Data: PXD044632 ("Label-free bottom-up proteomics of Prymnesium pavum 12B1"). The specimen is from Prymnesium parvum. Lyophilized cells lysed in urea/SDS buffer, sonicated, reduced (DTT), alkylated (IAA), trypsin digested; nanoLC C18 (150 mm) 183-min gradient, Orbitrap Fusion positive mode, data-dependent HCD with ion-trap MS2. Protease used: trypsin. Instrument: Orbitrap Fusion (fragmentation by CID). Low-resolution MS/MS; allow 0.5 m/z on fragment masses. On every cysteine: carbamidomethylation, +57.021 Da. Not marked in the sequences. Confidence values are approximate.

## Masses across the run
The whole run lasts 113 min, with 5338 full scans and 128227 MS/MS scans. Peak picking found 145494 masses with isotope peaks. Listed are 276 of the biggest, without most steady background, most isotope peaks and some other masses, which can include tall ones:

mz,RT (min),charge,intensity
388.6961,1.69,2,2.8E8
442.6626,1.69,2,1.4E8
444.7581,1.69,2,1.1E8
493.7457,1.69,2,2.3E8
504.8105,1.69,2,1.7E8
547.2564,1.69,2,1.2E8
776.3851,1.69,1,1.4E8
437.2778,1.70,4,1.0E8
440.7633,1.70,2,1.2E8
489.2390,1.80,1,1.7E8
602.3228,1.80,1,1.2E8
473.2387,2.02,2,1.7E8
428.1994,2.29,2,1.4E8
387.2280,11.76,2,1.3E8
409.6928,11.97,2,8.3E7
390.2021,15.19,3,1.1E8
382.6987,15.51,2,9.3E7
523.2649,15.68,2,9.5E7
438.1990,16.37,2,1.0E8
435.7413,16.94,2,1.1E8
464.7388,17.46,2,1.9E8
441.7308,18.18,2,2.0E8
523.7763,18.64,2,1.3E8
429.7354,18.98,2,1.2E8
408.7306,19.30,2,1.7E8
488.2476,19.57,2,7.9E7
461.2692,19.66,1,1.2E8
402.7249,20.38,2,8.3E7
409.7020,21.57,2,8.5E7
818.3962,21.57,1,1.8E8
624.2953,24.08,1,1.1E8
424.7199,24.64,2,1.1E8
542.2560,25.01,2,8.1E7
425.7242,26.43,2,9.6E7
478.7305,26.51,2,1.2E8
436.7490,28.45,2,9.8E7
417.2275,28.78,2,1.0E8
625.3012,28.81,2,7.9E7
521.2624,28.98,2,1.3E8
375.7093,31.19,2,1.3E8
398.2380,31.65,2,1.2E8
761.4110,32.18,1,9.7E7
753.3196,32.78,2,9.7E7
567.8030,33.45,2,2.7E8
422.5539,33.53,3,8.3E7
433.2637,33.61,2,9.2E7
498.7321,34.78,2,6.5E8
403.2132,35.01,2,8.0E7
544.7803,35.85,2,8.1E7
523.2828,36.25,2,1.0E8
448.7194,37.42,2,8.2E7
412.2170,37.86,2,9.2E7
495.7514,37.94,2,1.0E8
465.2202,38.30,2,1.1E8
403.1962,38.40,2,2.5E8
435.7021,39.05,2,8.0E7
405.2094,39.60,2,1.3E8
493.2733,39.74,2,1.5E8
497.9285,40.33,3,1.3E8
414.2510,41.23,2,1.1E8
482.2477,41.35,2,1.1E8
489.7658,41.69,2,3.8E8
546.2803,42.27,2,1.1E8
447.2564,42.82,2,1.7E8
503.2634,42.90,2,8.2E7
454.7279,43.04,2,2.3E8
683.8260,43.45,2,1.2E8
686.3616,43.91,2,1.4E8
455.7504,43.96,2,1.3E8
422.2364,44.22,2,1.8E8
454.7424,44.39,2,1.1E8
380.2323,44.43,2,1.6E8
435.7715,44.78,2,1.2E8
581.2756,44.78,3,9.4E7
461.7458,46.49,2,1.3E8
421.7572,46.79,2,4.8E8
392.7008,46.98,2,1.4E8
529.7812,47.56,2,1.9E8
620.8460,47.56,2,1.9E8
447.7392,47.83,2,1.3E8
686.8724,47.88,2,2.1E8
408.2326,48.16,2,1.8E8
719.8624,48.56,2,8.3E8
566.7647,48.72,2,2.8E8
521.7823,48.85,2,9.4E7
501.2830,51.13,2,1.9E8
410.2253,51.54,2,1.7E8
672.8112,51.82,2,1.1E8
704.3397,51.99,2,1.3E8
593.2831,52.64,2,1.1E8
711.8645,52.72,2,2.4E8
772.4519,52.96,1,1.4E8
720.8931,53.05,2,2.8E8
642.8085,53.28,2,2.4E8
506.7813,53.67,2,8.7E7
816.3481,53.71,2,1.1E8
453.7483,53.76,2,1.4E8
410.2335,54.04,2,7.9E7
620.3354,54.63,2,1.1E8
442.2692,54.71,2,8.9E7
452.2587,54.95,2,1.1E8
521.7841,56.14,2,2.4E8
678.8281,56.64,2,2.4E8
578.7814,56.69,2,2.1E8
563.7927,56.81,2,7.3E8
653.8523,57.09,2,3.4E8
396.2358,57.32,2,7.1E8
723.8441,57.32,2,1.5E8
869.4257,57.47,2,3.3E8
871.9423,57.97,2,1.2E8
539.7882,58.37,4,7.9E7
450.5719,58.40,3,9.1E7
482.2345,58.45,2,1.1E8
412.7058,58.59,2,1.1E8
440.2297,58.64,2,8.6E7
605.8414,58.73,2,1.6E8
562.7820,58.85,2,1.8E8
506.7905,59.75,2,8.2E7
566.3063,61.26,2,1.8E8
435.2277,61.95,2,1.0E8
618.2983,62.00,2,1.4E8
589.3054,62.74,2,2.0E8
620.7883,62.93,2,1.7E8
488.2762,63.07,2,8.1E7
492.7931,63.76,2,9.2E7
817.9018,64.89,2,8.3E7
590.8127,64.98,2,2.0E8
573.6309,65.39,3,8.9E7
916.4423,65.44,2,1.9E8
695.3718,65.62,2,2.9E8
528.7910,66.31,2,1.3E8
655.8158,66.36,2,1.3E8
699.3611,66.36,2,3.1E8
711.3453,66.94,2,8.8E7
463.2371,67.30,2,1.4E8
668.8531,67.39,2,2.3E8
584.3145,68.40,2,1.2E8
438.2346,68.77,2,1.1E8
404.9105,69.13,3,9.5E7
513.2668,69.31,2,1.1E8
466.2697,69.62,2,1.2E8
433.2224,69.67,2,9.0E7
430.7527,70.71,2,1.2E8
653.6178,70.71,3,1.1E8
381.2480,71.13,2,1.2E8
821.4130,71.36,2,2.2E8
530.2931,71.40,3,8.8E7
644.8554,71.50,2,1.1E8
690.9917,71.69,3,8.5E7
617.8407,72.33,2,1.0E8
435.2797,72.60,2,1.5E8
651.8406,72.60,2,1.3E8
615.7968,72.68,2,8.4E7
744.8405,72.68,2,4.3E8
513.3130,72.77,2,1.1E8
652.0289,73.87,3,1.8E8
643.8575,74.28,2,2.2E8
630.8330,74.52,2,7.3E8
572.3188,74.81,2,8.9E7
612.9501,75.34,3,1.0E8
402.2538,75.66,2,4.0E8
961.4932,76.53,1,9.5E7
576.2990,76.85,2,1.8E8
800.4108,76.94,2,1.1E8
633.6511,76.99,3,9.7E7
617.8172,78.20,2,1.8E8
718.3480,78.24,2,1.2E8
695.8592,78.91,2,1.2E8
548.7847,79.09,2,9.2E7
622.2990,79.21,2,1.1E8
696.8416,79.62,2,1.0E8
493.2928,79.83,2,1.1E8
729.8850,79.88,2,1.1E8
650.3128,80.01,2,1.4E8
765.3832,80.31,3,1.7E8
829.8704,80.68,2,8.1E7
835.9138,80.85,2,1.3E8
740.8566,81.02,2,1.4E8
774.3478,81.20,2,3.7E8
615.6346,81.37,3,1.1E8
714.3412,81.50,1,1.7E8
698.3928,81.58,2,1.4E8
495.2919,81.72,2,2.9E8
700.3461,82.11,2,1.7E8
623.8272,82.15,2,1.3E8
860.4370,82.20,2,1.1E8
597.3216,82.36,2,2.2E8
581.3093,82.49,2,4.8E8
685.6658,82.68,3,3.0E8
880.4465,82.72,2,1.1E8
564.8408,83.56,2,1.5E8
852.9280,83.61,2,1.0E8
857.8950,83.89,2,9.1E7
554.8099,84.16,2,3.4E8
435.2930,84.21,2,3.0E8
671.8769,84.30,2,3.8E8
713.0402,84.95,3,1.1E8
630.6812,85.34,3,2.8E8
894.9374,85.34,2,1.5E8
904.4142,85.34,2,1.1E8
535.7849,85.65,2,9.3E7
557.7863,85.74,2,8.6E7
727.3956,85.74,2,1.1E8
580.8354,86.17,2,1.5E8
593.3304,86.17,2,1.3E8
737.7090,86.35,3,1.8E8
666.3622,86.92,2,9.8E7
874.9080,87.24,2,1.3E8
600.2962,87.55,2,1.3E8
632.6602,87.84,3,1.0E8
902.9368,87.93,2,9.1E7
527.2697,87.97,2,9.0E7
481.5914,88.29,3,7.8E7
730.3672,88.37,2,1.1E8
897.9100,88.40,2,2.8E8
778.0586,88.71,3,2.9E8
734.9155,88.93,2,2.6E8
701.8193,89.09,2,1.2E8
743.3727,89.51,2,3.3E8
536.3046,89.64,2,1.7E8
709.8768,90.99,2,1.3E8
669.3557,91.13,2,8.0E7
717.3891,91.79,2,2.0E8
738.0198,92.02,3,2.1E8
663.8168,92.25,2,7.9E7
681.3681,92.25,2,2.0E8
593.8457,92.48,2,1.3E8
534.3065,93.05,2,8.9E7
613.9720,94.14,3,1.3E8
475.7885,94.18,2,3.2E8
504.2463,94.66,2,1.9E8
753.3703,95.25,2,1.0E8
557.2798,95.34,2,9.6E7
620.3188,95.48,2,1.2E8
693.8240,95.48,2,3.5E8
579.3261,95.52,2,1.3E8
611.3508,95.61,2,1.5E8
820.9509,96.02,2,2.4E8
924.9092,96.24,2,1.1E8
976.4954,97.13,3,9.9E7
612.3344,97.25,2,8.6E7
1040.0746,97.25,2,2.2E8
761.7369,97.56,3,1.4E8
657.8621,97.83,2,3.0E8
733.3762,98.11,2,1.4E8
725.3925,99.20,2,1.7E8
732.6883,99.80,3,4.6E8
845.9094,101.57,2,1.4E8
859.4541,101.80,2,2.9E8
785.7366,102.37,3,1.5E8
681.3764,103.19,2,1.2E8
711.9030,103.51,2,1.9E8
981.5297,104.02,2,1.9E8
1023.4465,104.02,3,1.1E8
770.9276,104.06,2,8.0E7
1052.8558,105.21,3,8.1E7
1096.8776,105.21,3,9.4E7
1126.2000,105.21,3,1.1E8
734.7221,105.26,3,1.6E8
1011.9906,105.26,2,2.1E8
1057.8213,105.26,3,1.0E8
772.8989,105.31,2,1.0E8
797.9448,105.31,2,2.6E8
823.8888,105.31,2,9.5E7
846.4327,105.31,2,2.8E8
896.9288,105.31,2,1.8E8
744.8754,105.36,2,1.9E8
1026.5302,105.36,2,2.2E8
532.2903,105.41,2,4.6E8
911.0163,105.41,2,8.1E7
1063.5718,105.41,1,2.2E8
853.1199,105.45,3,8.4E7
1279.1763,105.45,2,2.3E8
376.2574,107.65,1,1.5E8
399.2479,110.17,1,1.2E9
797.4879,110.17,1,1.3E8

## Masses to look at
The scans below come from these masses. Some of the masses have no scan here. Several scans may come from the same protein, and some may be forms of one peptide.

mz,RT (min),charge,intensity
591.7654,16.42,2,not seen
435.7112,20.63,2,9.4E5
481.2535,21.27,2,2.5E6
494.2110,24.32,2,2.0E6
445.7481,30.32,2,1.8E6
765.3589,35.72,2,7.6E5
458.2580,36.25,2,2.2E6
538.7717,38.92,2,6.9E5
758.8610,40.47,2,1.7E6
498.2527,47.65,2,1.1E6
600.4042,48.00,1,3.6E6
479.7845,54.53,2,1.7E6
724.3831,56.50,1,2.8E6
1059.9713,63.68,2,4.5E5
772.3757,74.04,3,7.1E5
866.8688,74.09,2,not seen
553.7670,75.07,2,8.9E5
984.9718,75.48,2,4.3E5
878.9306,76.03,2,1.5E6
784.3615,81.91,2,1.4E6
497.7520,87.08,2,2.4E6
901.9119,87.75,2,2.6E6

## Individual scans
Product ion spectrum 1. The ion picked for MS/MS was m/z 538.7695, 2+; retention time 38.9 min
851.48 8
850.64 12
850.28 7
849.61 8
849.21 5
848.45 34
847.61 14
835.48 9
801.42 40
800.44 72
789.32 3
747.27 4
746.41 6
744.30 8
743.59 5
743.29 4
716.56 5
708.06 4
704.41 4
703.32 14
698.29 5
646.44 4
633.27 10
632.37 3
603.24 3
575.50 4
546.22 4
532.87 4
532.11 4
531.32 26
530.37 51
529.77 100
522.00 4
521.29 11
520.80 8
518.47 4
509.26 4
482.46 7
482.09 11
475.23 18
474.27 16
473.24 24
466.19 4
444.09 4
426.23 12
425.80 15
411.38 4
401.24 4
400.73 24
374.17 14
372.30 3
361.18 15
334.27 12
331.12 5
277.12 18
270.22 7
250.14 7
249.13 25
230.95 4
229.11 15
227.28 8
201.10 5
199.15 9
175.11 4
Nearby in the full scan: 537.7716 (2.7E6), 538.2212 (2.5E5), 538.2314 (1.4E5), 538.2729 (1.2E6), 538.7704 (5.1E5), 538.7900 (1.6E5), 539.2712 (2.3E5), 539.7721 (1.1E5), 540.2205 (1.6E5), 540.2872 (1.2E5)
Ions assigned: 175.11 (y1 +R), 646.44 (y6), 743.29 (y7 +P), 800.44 (y8 +G), 400.73 (y8(2+)), 277.12 (b2 +IY), 334.27 (b3 +G), 546.22 (b5 +PD), 744.30 (b7 +PT), 249.13 (a2), 529.77 (p-H2O(2+)), 801.42 (y8 M+1)
Suggested sequence: IYGPDPTTGR
Probability: 0.99
Protein: cysteine desulfurase (AB1Y20_012386, A0AB34IPJ2)

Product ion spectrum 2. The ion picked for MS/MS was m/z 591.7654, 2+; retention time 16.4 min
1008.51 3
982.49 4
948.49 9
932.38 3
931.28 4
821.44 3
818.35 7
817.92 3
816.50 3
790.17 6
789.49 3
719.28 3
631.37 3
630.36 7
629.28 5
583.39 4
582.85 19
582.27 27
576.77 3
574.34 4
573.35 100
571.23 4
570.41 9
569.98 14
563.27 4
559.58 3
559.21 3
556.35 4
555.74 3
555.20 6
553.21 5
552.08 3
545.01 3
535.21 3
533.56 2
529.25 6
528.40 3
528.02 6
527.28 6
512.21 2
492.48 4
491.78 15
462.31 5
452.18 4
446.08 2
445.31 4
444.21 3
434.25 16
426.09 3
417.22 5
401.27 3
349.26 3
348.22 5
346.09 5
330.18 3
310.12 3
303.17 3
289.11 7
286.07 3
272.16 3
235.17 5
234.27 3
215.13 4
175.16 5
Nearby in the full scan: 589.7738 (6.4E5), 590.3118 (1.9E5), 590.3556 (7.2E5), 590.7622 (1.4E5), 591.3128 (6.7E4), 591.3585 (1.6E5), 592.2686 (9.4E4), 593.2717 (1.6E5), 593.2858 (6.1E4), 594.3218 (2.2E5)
Ions assigned: 719.28 (y6), 948.49 (y9 +SAA), 235.17 (b2 +SM[Oxidation]), 821.44 (b8), 573.35 (y5-NH3), 582.85 (p-H2O(2+)), 574.34 (y5-NH3 M+1)
Suggested sequence: SM[Oxidation]SAAEVENTK
Probability: 0.90
Protein: Myosin motor domain-containing protein (AB1Y20_021352, A0AB34JKD2)

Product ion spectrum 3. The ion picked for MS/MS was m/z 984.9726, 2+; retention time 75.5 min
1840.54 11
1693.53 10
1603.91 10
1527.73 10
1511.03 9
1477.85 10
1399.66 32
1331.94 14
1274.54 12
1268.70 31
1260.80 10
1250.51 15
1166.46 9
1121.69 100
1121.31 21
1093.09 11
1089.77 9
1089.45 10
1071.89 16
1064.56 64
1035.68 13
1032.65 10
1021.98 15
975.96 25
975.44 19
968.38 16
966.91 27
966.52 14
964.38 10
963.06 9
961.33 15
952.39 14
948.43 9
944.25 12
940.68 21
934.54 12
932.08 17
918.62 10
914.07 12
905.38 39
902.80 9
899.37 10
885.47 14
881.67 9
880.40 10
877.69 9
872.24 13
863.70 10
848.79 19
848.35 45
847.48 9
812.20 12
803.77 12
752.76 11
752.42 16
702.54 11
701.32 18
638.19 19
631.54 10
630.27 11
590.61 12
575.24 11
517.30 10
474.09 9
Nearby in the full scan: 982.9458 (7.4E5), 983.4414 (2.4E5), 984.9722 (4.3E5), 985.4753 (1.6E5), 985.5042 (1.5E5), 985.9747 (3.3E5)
Ions assigned: 638.19 (y6), 752.42 (y8 +GG), 880.40 (y9 +Q), 1064.56 (y11 +PS), 1121.69 (y12 +G), 1268.70 (y13 +F), 1399.66 (y14 +M), 1527.73 (y15 +Q), 885.47 (y17(2+) +LE), 701.32 (b6), 848.35 (b7 +F), 905.38 (b8 +G), 1089.45 (b10 +PS), 1274.54 (b12 +QG), 975.96 (p-H2O(2+))
Suggested sequence: AQLEQMFGPSQGGPPPAEK
Probability: 0.99
Protein: Myosin motor domain-containing protein (AB1Y20_021352, A0AB34JKD2)

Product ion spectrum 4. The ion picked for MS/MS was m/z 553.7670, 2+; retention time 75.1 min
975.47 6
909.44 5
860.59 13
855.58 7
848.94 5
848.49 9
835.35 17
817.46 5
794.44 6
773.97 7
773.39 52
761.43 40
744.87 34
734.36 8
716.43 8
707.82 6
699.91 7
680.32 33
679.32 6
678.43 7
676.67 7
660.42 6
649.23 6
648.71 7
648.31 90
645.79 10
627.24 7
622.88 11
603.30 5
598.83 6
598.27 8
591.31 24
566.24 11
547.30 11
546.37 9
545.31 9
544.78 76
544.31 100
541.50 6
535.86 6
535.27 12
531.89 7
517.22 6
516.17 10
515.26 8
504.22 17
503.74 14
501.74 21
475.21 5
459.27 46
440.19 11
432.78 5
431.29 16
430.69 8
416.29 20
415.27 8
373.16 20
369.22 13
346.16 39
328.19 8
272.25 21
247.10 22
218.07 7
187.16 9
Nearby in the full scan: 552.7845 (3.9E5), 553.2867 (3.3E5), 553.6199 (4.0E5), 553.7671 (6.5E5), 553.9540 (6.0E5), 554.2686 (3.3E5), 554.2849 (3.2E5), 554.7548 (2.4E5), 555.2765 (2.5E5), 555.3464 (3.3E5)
Ions assigned: 272.25 (y2 +PR), 373.16 (y3 +T), 504.22 (y4 +M), 591.31 (y5 +S), 648.31 (y6 +G), 761.43 (y7 +L), 860.59 (y8 +V), 975.47 (y9 +D), 247.10 (b2 +MD), 346.16 (b3 +V), 459.27 (b4 +L), 516.17 (b5 +G), 603.30 (b6 +S), 734.36 (b7 +M), 835.35 (b8 +T), 328.19 (b3-H2O), 716.43 (b7-H2O), 817.46 (b8-H2O), 431.29 (a4), 544.31 (p-H2O(2+))
Suggested sequence: MDVLGSMTPR
Probability: 0.99
Protein: Myosin motor domain-containing protein (AB1Y20_021352, A0AB34JKD2)

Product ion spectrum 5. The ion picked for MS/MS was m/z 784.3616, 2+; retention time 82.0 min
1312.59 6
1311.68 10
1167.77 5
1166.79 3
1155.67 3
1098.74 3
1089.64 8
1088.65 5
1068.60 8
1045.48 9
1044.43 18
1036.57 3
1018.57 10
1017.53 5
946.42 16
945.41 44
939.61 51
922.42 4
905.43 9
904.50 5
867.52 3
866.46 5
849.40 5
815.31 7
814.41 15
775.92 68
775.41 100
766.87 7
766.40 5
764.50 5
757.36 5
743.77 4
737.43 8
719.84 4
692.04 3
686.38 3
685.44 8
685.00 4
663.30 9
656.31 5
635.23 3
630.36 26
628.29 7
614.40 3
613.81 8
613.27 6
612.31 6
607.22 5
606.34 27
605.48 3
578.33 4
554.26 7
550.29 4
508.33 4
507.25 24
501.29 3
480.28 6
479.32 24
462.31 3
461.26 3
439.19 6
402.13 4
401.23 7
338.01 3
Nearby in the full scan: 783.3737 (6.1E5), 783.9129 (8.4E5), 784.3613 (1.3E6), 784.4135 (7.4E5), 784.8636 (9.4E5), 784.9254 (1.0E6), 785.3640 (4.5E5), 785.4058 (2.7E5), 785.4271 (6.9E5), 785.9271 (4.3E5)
Ions assigned: 439.19 (y3 +TYR), 554.26 (y4 +D), 685.44 (y5 +M), 814.41 (y6 +E), 945.41 (y7 +M), 1044.43 (y8 +V), 1311.68 (y11 +GPI), 656.31 (y11(2+)), 507.25 (b5-NH3), 606.34 (b6-NH3), 737.43 (b7-NH3), 866.46 (b8-NH3), 775.41 (p-H2O(2+)), 508.33 (b5-NH3 M+1), 607.22 (b6-NH3 M+1), 686.38 (y5 M+1), 815.31 (y6 M+1), 867.52 (b8-NH3 M+1), 946.42 (y7 M+1), 1045.48 (y8 M+1), 1312.59 (y11 M+1)
Suggested sequence: QQGPIVMEMDTYR
Probability: 0.99
Protein: pyruvate dehydrogenase (acetyl-transferring) (AB1Y20_009857, A0AB34K396)

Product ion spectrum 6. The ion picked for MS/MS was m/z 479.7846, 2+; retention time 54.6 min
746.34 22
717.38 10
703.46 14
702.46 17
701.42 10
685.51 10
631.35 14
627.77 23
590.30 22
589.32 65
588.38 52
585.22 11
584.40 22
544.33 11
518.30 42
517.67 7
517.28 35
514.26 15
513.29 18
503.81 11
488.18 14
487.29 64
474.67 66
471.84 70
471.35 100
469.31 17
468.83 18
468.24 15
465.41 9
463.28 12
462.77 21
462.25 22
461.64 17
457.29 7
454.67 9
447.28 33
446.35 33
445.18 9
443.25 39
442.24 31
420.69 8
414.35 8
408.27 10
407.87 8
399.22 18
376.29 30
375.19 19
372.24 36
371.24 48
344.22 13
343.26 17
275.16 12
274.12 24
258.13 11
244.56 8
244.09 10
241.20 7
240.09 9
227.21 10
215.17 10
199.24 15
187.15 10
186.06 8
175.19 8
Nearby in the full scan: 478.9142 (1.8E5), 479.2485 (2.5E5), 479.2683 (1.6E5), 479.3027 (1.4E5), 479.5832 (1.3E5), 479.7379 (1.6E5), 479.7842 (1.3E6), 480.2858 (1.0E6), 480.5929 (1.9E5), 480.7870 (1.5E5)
Ions assigned: 175.19 (y1 +R), 274.12 (y2 +V), 375.19 (y3 +T), 446.35 (y4 +A), 517.28 (y5 +A), 588.38 (y6 +A), 701.42 (y7 +I), 407.87 (y8(2+) +L), 258.13 (b3 +GSL), 371.24 (b4 +I), 442.24 (b5 +A), 513.29 (b6 +A), 584.40 (b7 +A), 240.09 (b3-H2O), 343.26 (a4), 585.22 (b7 M+1)
Suggested sequence: GSLIAAATVR
Probability: 0.99
Protein: Myosin motor domain-containing protein (AB1Y20_021352, A0AB34JKD2)

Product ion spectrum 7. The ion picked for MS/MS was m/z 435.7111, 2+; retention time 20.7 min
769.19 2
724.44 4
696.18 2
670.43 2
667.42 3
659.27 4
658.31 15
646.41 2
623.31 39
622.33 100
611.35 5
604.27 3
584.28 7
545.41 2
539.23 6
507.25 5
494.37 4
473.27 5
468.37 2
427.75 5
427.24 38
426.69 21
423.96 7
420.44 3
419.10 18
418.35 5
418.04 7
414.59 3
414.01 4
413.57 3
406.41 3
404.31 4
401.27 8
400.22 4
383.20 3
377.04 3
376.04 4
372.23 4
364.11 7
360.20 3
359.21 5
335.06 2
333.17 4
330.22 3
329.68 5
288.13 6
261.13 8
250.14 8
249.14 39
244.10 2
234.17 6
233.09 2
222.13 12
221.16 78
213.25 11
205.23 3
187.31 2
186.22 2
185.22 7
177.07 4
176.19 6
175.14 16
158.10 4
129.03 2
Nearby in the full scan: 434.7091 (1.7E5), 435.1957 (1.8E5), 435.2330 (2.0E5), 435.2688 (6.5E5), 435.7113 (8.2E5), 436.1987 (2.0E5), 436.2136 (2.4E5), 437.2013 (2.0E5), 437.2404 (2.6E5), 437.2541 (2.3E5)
Ions assigned: 234.17 (y2 +SK), 333.17 (y3 +V), 507.25 (y5 +SS), 622.33 (y6 +D), 249.14 (b2 +TF), 364.11 (b3 +D), 724.44 (b7), 604.27 (y6-H2O), 221.16 (a2), 426.69 (p-H2O(2+)), 623.31 (y6 M+1)
Suggested sequence: TFDSSVSK
Probability: 0.99
Protein: peptidylprolyl isomerase (AB1Y20_008985, A0AB34K0V5)

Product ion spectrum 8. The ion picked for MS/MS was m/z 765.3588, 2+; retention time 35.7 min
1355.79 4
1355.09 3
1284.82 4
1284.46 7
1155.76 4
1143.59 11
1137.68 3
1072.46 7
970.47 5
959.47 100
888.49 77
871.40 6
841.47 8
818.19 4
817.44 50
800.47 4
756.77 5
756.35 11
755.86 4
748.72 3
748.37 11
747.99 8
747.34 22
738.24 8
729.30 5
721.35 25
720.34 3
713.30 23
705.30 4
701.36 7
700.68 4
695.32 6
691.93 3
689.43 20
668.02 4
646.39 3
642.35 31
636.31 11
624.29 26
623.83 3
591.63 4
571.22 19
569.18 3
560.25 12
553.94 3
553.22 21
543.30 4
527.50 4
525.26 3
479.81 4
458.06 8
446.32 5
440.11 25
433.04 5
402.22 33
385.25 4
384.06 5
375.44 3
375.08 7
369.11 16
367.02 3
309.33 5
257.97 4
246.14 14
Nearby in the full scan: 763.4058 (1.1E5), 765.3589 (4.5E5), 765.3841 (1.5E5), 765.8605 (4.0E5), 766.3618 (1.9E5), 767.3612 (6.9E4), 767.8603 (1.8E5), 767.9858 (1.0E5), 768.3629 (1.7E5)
Ions assigned: 246.14 (y2 +AR), 375.08 (y3 +E), 446.32 (y4 +A), 560.25 (y5 +N), 689.43 (y6 +E), 817.44 (y7 +Q), 888.49 (y8 +A), 959.47 (y9 +A), 1072.46 (y10 +L), 1143.59 (y11 +A), 636.31 (y12(2+) +Q), 458.06 (b4), 571.22 (b5 +L), 642.35 (b6 +A), 713.30 (b7 +A), 841.47 (b8 +Q), 970.47 (b9 +E), 1284.46 (b12 +NAE), 1355.79 (b13 +A), 800.47 (y7-NH3), 871.40 (y8-NH3), 369.11 (b3-H2O), 440.11 (b4-H2O), 553.22 (b5-H2O), 624.29 (b6-H2O), 695.32 (b7-H2O), 756.35 (p-H2O(2+))
Suggested sequence: EEQALAAQENAEAR
Probability: 0.99
Protein: Myosin motor domain-containing protein (AB1Y20_021352, A0AB34JKD2)

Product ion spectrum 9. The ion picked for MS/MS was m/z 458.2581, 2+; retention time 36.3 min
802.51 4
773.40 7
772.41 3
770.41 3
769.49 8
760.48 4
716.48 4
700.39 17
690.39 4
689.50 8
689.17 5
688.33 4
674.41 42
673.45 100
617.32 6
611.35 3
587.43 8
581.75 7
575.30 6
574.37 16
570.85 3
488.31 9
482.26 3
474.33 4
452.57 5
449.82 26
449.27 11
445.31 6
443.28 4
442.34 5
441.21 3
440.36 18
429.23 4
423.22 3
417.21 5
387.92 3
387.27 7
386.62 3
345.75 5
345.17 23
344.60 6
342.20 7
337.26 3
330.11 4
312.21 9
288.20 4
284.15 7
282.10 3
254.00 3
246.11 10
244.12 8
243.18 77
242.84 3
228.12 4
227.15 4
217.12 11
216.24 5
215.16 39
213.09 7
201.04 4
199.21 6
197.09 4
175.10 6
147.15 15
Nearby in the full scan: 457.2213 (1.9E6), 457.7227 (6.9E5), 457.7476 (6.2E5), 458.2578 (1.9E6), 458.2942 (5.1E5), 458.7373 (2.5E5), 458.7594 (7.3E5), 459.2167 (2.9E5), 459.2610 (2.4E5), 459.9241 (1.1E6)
Ions assigned: 147.15 (y1 +K), 246.11 (y2 +V), 445.31 (y4 +QA), 574.37 (y5 +E), 673.45 (y6 +V), 802.51 (y7 +E), 243.18 (b2 +LE), 342.20 (b3 +V), 769.49 (b7), 215.16 (a2), 449.27 (p-H2O(2+)), 575.30 (y5 M+1), 674.41 (y6 M+1), 770.41 (b7 M+1)
Suggested sequence: LEVEQAVK
Probability: 0.99
Protein: pyruvate dehydrogenase (acetyl-transferring) (AB1Y20_009857, A0AB34K396)

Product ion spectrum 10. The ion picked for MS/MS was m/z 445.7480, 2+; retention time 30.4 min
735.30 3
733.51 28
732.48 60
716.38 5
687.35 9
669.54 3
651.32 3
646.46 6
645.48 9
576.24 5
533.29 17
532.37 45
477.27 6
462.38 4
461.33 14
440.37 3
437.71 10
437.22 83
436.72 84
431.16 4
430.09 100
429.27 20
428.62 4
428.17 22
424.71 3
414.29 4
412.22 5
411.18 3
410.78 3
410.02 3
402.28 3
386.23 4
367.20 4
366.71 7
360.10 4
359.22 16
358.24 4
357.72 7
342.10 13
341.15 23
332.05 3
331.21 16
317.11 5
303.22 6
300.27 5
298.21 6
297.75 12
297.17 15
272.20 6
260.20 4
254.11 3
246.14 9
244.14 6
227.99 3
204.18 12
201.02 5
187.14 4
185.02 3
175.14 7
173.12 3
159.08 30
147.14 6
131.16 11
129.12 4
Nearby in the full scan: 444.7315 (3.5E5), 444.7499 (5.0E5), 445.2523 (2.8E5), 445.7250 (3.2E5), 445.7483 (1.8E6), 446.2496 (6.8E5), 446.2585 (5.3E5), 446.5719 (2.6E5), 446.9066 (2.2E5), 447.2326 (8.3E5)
Ions assigned: 147.14 (y1 +K), 204.18 (y2 +G), 303.22 (y3 +V), 461.33 (y5 +SA), 532.37 (y6 +A), 645.48 (y7 +I), 732.48 (y8 +S), 159.08 (b2 +SA), 246.14 (b3 +S), 359.22 (b4 +I), 687.35 (b8), 129.12 (y1-H2O), 187.14 (y2-NH3), 341.15 (b4-H2O), 412.22 (b5-H2O), 131.16 (a2), 331.21 (a4), 716.38 (a9), 436.72 (p-H2O(2+)), 360.10 (b4 M+1), 462.38 (y5 M+1), 533.29 (y6 M+1), 733.51 (y8 M+1)
Suggested sequence: SASIASAVGK
Probability: 0.99
Protein: Myosin motor domain-containing protein (AB1Y20_021352, A0AB34JKD2)

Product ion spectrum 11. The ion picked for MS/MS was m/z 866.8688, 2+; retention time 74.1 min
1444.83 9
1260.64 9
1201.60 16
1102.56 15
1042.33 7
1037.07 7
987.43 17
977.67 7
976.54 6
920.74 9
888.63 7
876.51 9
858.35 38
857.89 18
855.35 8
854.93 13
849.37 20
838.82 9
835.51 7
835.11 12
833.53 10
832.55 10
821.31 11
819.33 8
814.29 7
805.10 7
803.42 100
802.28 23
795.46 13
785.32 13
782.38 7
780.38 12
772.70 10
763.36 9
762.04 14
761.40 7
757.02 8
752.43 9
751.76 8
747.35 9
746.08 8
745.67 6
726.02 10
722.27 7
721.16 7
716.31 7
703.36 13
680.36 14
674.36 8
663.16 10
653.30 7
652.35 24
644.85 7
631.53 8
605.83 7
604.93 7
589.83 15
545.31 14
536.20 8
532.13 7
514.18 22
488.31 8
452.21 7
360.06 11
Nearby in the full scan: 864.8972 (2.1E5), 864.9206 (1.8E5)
Ions assigned: 545.31 (y4), 802.28 (y6 +EQ), 987.43 (y8 +GQ), 1102.56 (y9 +D), 1201.60 (y10 +V), 716.31 (y12(2+) +DD), 532.13 (b5), 746.08 (b7 +VD), 803.42 (b8 +G), 514.18 (b5-H2O), 1042.33 (b10-H2O), 785.32 (b8-H2O or y6-NH3), 858.35 (p-H2O(2+))
Suggested sequence: GEDDDVDGQEQWLAR
Probability: 0.99
Protein: Ion transport domain-containing protein (AB1Y20_008623, A0AB34IRN3)

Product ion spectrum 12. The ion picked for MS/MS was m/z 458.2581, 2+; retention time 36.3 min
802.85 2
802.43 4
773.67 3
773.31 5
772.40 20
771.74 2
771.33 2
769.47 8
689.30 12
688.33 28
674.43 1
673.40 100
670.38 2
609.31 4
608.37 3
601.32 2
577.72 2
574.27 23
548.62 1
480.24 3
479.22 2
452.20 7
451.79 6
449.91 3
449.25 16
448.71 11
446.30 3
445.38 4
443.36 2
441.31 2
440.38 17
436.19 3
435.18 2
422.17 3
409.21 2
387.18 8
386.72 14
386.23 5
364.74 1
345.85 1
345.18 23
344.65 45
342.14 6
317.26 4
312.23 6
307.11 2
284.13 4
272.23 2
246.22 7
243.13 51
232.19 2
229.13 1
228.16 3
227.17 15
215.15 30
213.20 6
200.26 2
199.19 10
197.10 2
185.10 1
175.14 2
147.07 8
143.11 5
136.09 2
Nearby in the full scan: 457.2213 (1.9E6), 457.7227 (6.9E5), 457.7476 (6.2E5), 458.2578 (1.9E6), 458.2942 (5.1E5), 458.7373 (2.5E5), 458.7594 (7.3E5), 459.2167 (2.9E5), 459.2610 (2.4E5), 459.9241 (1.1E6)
Same precursor as scan 9 and at about the same time. Recurring here: scan 9's b3, b7, y1, y2, y4, y5, y6 and y7.
Ions assigned: 147.07 (y1 +K), 246.22 (y2 +V), 317.26 (y3 +A), 445.38 (y4 +Q), 574.27 (y5 +E), 673.40 (y6 +V), 802.43 (y7 +E), 243.13 (b2 +LE), 342.14 (b3 +V), 670.38 (b6 +EQA), 769.47 (b7 +V), 215.15 (a2), 449.25 (p-H2O(2+)), 674.43 (y6 M+1)
Suggested sequence: LEVEQAVK
Probability: 0.99
Protein: pyruvate dehydrogenase (acetyl-transferring) (AB1Y20_009857, A0AB34K396)

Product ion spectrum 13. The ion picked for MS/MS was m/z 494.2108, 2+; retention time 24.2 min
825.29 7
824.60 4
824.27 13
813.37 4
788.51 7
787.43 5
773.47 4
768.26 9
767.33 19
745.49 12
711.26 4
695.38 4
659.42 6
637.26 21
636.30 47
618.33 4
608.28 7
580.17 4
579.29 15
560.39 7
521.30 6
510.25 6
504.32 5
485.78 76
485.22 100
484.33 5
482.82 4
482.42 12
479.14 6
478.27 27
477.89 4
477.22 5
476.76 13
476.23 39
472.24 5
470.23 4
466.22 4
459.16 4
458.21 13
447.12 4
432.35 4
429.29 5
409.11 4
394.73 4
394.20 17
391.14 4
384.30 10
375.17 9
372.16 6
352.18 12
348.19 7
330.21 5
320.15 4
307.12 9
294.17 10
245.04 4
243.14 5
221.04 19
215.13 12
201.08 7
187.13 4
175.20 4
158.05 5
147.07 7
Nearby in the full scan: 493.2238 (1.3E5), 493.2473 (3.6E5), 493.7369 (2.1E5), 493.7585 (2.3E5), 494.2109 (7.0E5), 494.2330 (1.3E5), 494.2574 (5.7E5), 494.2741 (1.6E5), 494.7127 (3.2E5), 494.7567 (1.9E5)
Ions assigned: 175.20 (y1 +R), 478.27 (y4 +STD), 579.29 (y5 +T), 636.30 (y6 +G), 767.33 (y7 +M), 384.30 (y7(2+)), 824.27 (y8 +G), 221.04 (b2 +YG), 352.18 (b3 +M), 409.11 (b4 +G), 510.25 (b5 +T), 813.37 (b8 +STD), 618.33 (y6-H2O), 375.17 (y7-H2O(2+)), 485.22 (p-H2O(2+)), 479.14 (y4 M+1), 580.17 (y5 M+1), 637.26 (y6 M+1), 768.26 (y7 M+1)
Suggested sequence: YGMGTSTDR
Probability: 0.99
Protein: pyruvate dehydrogenase (acetyl-transferring) (AB1Y20_009857, A0AB34K396)

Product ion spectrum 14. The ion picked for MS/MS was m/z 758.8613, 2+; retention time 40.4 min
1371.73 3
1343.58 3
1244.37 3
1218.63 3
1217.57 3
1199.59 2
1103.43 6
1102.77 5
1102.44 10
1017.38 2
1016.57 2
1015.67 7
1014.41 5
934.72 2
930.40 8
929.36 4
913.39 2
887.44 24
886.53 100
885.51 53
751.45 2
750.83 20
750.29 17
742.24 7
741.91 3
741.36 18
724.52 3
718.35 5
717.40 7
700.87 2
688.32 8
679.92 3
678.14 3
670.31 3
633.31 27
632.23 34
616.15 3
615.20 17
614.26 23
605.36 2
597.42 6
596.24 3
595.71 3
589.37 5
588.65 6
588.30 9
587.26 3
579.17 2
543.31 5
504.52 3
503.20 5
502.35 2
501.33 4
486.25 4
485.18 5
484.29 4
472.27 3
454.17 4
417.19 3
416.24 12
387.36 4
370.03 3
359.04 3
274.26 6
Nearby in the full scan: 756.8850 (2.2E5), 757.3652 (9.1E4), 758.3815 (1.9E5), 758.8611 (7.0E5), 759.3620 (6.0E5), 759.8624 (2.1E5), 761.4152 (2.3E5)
Ions assigned: 274.26 (y2 +VR), 387.36 (y3 +I), 501.33 (y4 +N), 588.30 (y5 +S), 717.40 (y6 +E), 885.51 (y8 +PA), 688.32 (y13(2+)), 416.24 (b5), 503.20 (b6 +S), 632.23 (b7 +E), 929.36 (b10 +PAE), 484.29 (y4-NH3), 1199.59 (y11-NH3), 485.18 (b6-H2O), 614.26 (b7-H2O), 1102.44 (a12), 750.83 (p-NH3(2+)), 417.19 (b5 M+1)
Suggested sequence: AASADSEPAESNIVR
Probability: 0.99
Protein: Myosin motor domain-containing protein (AB1Y20_021352, A0AB34JKD2)

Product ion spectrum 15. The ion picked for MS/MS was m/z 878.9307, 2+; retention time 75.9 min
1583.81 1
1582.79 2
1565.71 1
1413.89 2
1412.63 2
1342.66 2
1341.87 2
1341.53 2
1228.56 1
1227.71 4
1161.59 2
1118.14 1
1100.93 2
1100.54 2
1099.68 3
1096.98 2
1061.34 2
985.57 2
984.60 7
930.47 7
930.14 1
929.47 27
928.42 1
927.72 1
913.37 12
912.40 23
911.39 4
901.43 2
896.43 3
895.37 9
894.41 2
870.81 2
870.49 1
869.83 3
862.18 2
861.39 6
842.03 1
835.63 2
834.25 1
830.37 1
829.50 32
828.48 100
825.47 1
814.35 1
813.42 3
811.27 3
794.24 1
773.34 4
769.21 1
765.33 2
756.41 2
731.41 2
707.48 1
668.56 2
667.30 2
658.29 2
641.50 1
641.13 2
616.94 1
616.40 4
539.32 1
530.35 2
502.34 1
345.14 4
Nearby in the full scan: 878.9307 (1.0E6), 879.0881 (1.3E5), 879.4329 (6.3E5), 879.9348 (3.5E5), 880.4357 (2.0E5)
Ions assigned: 616.40 (y5), 731.41 (y6 +D), 828.48 (y7 +P), 984.60 (y9 +GV), 1099.68 (y10 +D), 1227.71 (y11 +Q), 1412.63 (y13 +AN), 345.14 (b3 +MNV), 658.29 (b6 +ANQ), 773.34 (b7 +D), 929.47 (b9 +GV), 1582.79 (b15), 911.39 (b9-H2O), 912.40 (b9-NH3), 901.43 (a9), 829.50 (y7 M+1), 913.37 (b9-NH3 M+1), 985.57 (y9 M+1), 1100.54 (y10 M+1), 1228.56 (y11 M+1), 1583.81 (b15 M+1)
Suggested sequence: MNVANQDGVPDNTLLR
Probability: 0.99
Protein: Myosin motor domain-containing protein (AB1Y20_021352, A0AB34JKD2)

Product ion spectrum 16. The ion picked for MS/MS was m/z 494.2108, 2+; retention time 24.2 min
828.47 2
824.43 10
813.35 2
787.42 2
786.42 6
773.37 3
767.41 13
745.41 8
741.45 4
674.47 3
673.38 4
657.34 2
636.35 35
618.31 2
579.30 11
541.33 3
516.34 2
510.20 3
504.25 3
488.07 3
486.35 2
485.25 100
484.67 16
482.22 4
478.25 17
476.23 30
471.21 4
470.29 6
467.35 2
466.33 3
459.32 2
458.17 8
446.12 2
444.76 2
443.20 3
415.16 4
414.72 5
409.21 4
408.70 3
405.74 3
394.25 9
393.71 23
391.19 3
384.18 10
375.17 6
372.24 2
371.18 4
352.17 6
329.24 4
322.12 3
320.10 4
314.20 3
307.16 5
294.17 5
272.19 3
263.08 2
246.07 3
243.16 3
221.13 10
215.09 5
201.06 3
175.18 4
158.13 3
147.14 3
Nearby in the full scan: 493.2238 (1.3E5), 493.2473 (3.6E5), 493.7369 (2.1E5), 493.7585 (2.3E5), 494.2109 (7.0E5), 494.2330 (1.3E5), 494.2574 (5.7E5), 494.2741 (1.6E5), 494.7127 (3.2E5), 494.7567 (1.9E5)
The same precursor as scan 13 and at about the same time. Shared peaks include scan 13's b8, y1, y4, y5, y6, y7, y7(2+) and y8.
Ions assigned: 175.18 (y1 +R), 478.25 (y4 +STD), 579.30 (y5 +T), 636.35 (y6 +G), 767.41 (y7 +M), 384.18 (y7(2+)), 824.43 (y8 +G), 221.13 (b2 +YG), 352.17 (b3 +M), 409.21 (b4 +G), 510.20 (b5 +T), 813.35 (b8 +STD), 158.13 (y1-NH3), 272.19 (y2-H2O), 618.31 (y6-H2O), 482.22 (a5), 485.25 (p-H2O(2+))
Suggested sequence: YGMGTSTDR
Probability: 0.99
Protein: pyruvate dehydrogenase (acetyl-transferring) (AB1Y20_009857, A0AB34K396)

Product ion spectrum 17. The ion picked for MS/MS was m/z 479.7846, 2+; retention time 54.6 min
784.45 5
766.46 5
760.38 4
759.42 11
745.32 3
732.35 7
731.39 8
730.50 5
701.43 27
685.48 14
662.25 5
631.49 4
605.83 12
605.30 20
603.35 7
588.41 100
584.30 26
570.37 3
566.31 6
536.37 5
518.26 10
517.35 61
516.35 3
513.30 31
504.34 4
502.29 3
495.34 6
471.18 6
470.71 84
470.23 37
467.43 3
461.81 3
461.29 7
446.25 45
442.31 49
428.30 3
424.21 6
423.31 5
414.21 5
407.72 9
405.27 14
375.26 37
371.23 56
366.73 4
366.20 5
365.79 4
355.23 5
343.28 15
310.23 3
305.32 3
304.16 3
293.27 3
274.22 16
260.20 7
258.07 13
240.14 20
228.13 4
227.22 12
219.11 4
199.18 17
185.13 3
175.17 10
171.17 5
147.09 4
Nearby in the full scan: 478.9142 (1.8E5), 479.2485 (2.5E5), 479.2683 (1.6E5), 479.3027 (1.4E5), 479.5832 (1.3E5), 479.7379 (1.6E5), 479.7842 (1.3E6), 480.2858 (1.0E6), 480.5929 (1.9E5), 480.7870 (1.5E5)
The same precursor as scan 6 and at about the same time. Shared peaks include that scan's y1, y2, y3, y4, y5, y6, y7 and y8(2+).
Ions assigned: 175.17 (y1 +R), 274.22 (y2 +V), 375.26 (y3 +T), 446.25 (y4 +A), 517.35 (y5 +A), 588.41 (y6 +A), 701.43 (y7 +I), 407.72 (y8(2+) +L), 258.07 (b3 +GSL), 371.23 (b4 +I), 442.31 (b5 +A), 513.30 (b6 +A), 584.30 (b7 +A), 685.48 (b8 +T), 784.45 (b9 +V), 428.30 (y4-H2O), 570.37 (y6-H2O), 240.14 (b3-H2O), 424.21 (b5-H2O), 495.34 (b6-H2O), 566.31 (b7-H2O), 766.46 (b9-H2O), 343.28 (a4), 470.71 (p-H2O(2+)), 518.26 (y5 M+1)
Suggested sequence: GSLIAAATVR
Probability: 0.99
Protein: Myosin motor domain-containing protein (AB1Y20_021352, A0AB34JKD2)

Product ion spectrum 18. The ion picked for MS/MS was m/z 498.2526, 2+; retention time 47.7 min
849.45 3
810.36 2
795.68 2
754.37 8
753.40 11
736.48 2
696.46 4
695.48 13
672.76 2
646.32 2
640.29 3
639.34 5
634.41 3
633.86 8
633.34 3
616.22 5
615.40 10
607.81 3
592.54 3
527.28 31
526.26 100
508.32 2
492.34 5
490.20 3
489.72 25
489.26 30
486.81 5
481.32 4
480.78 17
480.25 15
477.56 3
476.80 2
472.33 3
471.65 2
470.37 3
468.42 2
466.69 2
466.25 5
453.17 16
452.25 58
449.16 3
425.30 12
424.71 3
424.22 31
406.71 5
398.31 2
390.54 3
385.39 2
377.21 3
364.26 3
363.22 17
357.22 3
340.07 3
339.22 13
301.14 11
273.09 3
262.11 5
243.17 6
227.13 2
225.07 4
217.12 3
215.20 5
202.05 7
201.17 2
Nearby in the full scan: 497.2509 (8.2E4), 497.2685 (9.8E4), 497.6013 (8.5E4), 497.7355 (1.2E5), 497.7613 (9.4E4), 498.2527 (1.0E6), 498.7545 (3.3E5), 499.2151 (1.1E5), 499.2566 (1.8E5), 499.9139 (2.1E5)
Ions assigned: 262.11 (y2 +DK), 363.22 (y3 +T), 526.26 (y4 +Y), 639.34 (y5 +I), 753.40 (y6 +N), 243.17 (b2 +EL), 357.22 (b3 +N), 470.37 (b4 +I), 633.34 (b5 +Y), 508.32 (y4-H2O), 225.07 (b2-H2O), 339.22 (b3-H2O), 452.25 (b4-H2O), 615.40 (b5-H2O), 215.20 (a2), 489.26 (p-H2O(2+)), 364.26 (y3 M+1), 453.17 (b4-H2O M+1), 527.28 (y4 M+1), 640.29 (y5 M+1)
Suggested sequence: ELNIYTDK
Probability: 0.99
Protein: Myosin motor domain-containing protein (AB1Y20_021352, A0AB34JKD2)

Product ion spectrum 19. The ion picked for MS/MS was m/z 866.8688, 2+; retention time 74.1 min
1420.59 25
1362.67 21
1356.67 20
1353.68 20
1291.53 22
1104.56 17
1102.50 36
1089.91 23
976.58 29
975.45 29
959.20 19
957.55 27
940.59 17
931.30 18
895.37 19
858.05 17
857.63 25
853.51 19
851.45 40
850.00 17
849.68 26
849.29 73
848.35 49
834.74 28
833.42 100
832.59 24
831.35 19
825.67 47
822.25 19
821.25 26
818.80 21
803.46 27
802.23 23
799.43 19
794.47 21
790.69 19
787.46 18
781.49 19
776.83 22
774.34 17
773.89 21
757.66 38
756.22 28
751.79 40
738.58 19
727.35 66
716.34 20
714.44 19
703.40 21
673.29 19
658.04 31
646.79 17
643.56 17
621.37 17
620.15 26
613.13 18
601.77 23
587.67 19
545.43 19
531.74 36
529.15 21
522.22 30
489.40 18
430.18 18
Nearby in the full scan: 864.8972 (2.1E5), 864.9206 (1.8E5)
The same precursor as scan 11 and at about the same time. The peaks in common include that scan's y4, y6, y9 and y12(2+).
Ions assigned: 545.43 (y4), 673.29 (y5 +Q), 802.23 (y6 +E), 1102.50 (y9 +DGQ), 716.34 (y12(2+) +DDV), 773.89 (y13(2+) +D), 931.30 (b9), 613.13 (b6-H2O), 858.05 (p-H2O(2+))
Suggested sequence: GEDDDVDGQEQWLAR
Probability: 0.90
Protein: Ion transport domain-containing protein (AB1Y20_008623, A0AB34IRN3)

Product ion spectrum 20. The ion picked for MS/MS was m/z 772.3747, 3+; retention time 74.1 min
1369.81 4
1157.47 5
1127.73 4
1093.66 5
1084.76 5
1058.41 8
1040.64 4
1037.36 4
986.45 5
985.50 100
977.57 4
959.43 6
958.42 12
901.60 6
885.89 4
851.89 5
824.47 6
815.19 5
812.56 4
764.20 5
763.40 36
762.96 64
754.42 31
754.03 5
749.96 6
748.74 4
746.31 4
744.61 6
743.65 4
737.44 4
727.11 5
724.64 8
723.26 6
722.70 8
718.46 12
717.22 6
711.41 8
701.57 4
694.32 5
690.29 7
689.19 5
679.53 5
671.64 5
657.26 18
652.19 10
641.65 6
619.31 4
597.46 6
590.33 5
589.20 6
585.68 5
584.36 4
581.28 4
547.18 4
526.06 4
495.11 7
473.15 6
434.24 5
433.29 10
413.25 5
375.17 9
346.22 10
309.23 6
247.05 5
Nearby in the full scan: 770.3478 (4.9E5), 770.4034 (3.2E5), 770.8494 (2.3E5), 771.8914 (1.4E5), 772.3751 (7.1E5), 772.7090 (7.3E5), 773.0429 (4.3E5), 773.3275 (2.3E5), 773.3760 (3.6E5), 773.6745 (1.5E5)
Ions assigned: 375.17 (y3 +PMK), 717.22 (y7), 679.53 (y14(2+)), 851.89 (y17(2+) +SEE), 901.60 (y18(2+) +V), 985.50 (y20(2+) +PA), 657.26 (y20(3+)), 247.05 (b2 +DM), 346.22 (b3 +V), 958.42 (b9), 1157.47 (b11 +AK), 885.89 (b18(2+)), 584.36 (y6-H2O), 959.43 (b9 M+1)
Suggested sequence: DMVPAVSEEAKPVTSGDGAVPMK
Probability: 0.99
Protein: Myosin motor domain-containing protein (AB1Y20_021352, A0AB34JKD2)

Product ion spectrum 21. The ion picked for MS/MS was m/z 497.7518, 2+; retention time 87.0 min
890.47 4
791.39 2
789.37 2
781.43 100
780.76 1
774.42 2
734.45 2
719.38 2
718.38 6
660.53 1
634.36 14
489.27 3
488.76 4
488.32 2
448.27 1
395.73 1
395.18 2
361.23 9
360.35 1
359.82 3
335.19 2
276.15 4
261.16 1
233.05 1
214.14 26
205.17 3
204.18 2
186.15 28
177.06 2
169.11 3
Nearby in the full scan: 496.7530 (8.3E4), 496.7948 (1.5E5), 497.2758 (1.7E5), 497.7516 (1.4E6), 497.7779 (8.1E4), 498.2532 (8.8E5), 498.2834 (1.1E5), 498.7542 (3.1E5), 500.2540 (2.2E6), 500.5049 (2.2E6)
Ions assigned: 204.18 (y2 +GK), 335.19 (y3 +M), 634.36 (y6 +GEL), 781.43 (y7 +F), 214.14 (b2 +NV), 361.23 (b3 +F), 791.39 (b7), 186.15 (a2 or y2-H2O), 488.76 (p-H2O(2+))
Suggested sequence: NVFGELMGK
Probability: 0.99
Protein: pyruvate dehydrogenase (acetyl-transferring) (AB1Y20_009857, A0AB34K396)

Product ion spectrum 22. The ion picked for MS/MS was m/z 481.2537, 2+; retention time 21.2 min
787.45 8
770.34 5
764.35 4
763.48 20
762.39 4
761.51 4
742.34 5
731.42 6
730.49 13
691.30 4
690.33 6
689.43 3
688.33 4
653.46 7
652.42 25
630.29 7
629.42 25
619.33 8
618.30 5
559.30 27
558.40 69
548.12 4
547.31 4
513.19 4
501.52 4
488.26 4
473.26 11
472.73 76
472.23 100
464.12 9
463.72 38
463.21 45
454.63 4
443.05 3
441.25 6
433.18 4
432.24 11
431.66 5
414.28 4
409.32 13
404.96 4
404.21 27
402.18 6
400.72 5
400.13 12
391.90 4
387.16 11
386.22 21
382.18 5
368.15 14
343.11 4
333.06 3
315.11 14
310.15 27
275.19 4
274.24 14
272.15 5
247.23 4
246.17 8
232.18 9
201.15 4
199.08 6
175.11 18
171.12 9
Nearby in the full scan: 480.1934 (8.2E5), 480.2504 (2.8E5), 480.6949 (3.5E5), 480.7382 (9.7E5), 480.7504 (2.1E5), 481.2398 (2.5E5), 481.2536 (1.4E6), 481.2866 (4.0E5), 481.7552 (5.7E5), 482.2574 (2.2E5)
Ions assigned: 175.11 (y1 +R), 274.24 (y2 +V), 558.40 (y5 +GNL), 629.42 (y6 +A), 730.49 (y7 +T), 409.32 (y8(2+) +S), 232.18 (b3 +SGS), 404.21 (b5 +TA), 688.33 (b8 +GNL), 787.45 (b9 +V), 386.22 (b5-H2O), 770.34 (b9-NH3), 547.31 (a7), 315.11 (b4-H2O or y6(2+)), 472.23 (p-H2O(2+)), 559.30 (y5 M+1), 630.29 (y6 M+1), 731.42 (y7 M+1)
Suggested sequence: SGSTAGNLVR
Probability: 0.99
Protein: Myosin motor domain-containing protein (AB1Y20_021352, A0AB34JKD2)

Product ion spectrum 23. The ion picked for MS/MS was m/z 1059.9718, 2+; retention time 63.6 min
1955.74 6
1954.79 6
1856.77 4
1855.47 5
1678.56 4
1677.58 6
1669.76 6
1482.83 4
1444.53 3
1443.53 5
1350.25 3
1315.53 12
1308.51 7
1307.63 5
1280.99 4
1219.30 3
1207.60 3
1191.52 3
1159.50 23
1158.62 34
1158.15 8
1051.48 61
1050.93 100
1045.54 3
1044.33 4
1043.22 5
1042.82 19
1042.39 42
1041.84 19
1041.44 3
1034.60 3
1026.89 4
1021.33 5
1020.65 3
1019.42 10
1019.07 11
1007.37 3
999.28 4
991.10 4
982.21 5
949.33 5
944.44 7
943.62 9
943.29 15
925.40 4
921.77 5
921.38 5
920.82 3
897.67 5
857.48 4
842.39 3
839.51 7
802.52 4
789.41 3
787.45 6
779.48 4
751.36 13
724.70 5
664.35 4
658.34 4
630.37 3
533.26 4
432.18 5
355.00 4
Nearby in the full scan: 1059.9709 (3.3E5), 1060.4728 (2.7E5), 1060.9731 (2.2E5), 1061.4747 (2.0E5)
Ions assigned: none made
Suggested sequence: no peptide assigned

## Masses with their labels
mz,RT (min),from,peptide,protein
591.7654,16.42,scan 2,SM[Oxidation]SAAEVENTK,Myosin motor domain-containing protein (A0AB34JKD2)
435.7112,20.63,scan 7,TFDSSVSK,peptidylprolyl isomerase (A0AB34K0V5)
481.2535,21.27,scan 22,SGSTAGNLVR,Myosin motor domain-containing protein (A0AB34JKD2)
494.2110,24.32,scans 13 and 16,YGMGTSTDR,pyruvate dehydrogenase (acetyl-transferring) (A0AB34K396)
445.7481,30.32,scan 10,SASIASAVGK,Myosin motor domain-containing protein (A0AB34JKD2)
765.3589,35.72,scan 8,EEQALAAQENAEAR,Myosin motor domain-containing protein (A0AB34JKD2)
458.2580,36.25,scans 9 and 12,LEVEQAVK,pyruvate dehydrogenase (acetyl-transferring) (A0AB34K396)
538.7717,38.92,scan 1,IYGPDPTTGR,cysteine desulfurase (A0AB34IPJ2)
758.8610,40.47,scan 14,AASADSEPAESNIVR,Myosin motor domain-containing protein (A0AB34JKD2)
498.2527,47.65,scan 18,ELNIYTDK,Myosin motor domain-containing protein (A0AB34JKD2)
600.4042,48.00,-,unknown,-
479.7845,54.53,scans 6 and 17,GSLIAAATVR,Myosin motor domain-containing protein (A0AB34JKD2)
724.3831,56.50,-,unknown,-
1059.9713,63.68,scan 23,unknown,-
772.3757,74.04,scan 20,DMVPAVSEEAKPVTSGDGAVPMK,Myosin motor domain-containing protein (A0AB34JKD2)
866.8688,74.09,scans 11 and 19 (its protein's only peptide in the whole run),GEDDDVDGQEQWLAR,Ion transport domain-containing protein (A0AB34IRN3) (rests on one peptide)
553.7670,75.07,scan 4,MDVLGSMTPR,Myosin motor domain-containing protein (A0AB34JKD2)
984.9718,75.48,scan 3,AQLEQMFGPSQGGPPPAEK,Myosin motor domain-containing protein (A0AB34JKD2)
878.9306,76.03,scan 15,MNVANQDGVPDNTLLR,Myosin motor domain-containing protein (A0AB34JKD2)
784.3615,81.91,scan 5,QQGPIVMEMDTYR,pyruvate dehydrogenase (acetyl-transferring) (A0AB34K396)
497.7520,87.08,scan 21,NVFGELMGK,pyruvate dehydrogenase (acetyl-transferring) (A0AB34K396)
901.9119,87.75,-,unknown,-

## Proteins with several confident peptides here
- Scans 2, 3, 4, 6, 8, 10, 14, 15, 17, 18, 20 and 22: 11 peptides of Myosin motor domain-containing protein (AB1Y20_021352, A0AB34JKD2). These scans cover residues 57-72, 112-119, 823-832, 955-977, 1088-1097, 1128-1137, 1326-1339, 1414-1424, 1443-1461, 1495-1509 and 1543-1552 of its 1561 residues.
- Scans 5, 9, 12, 13, 16 and 21: 4 peptides of pyruvate dehydrogenase (acetyl-transferring) (AB1Y20_009857, A0AB34K396). These scans cover residues 172-180, 268-276, 316-328 and 394-401 of its 431 residues.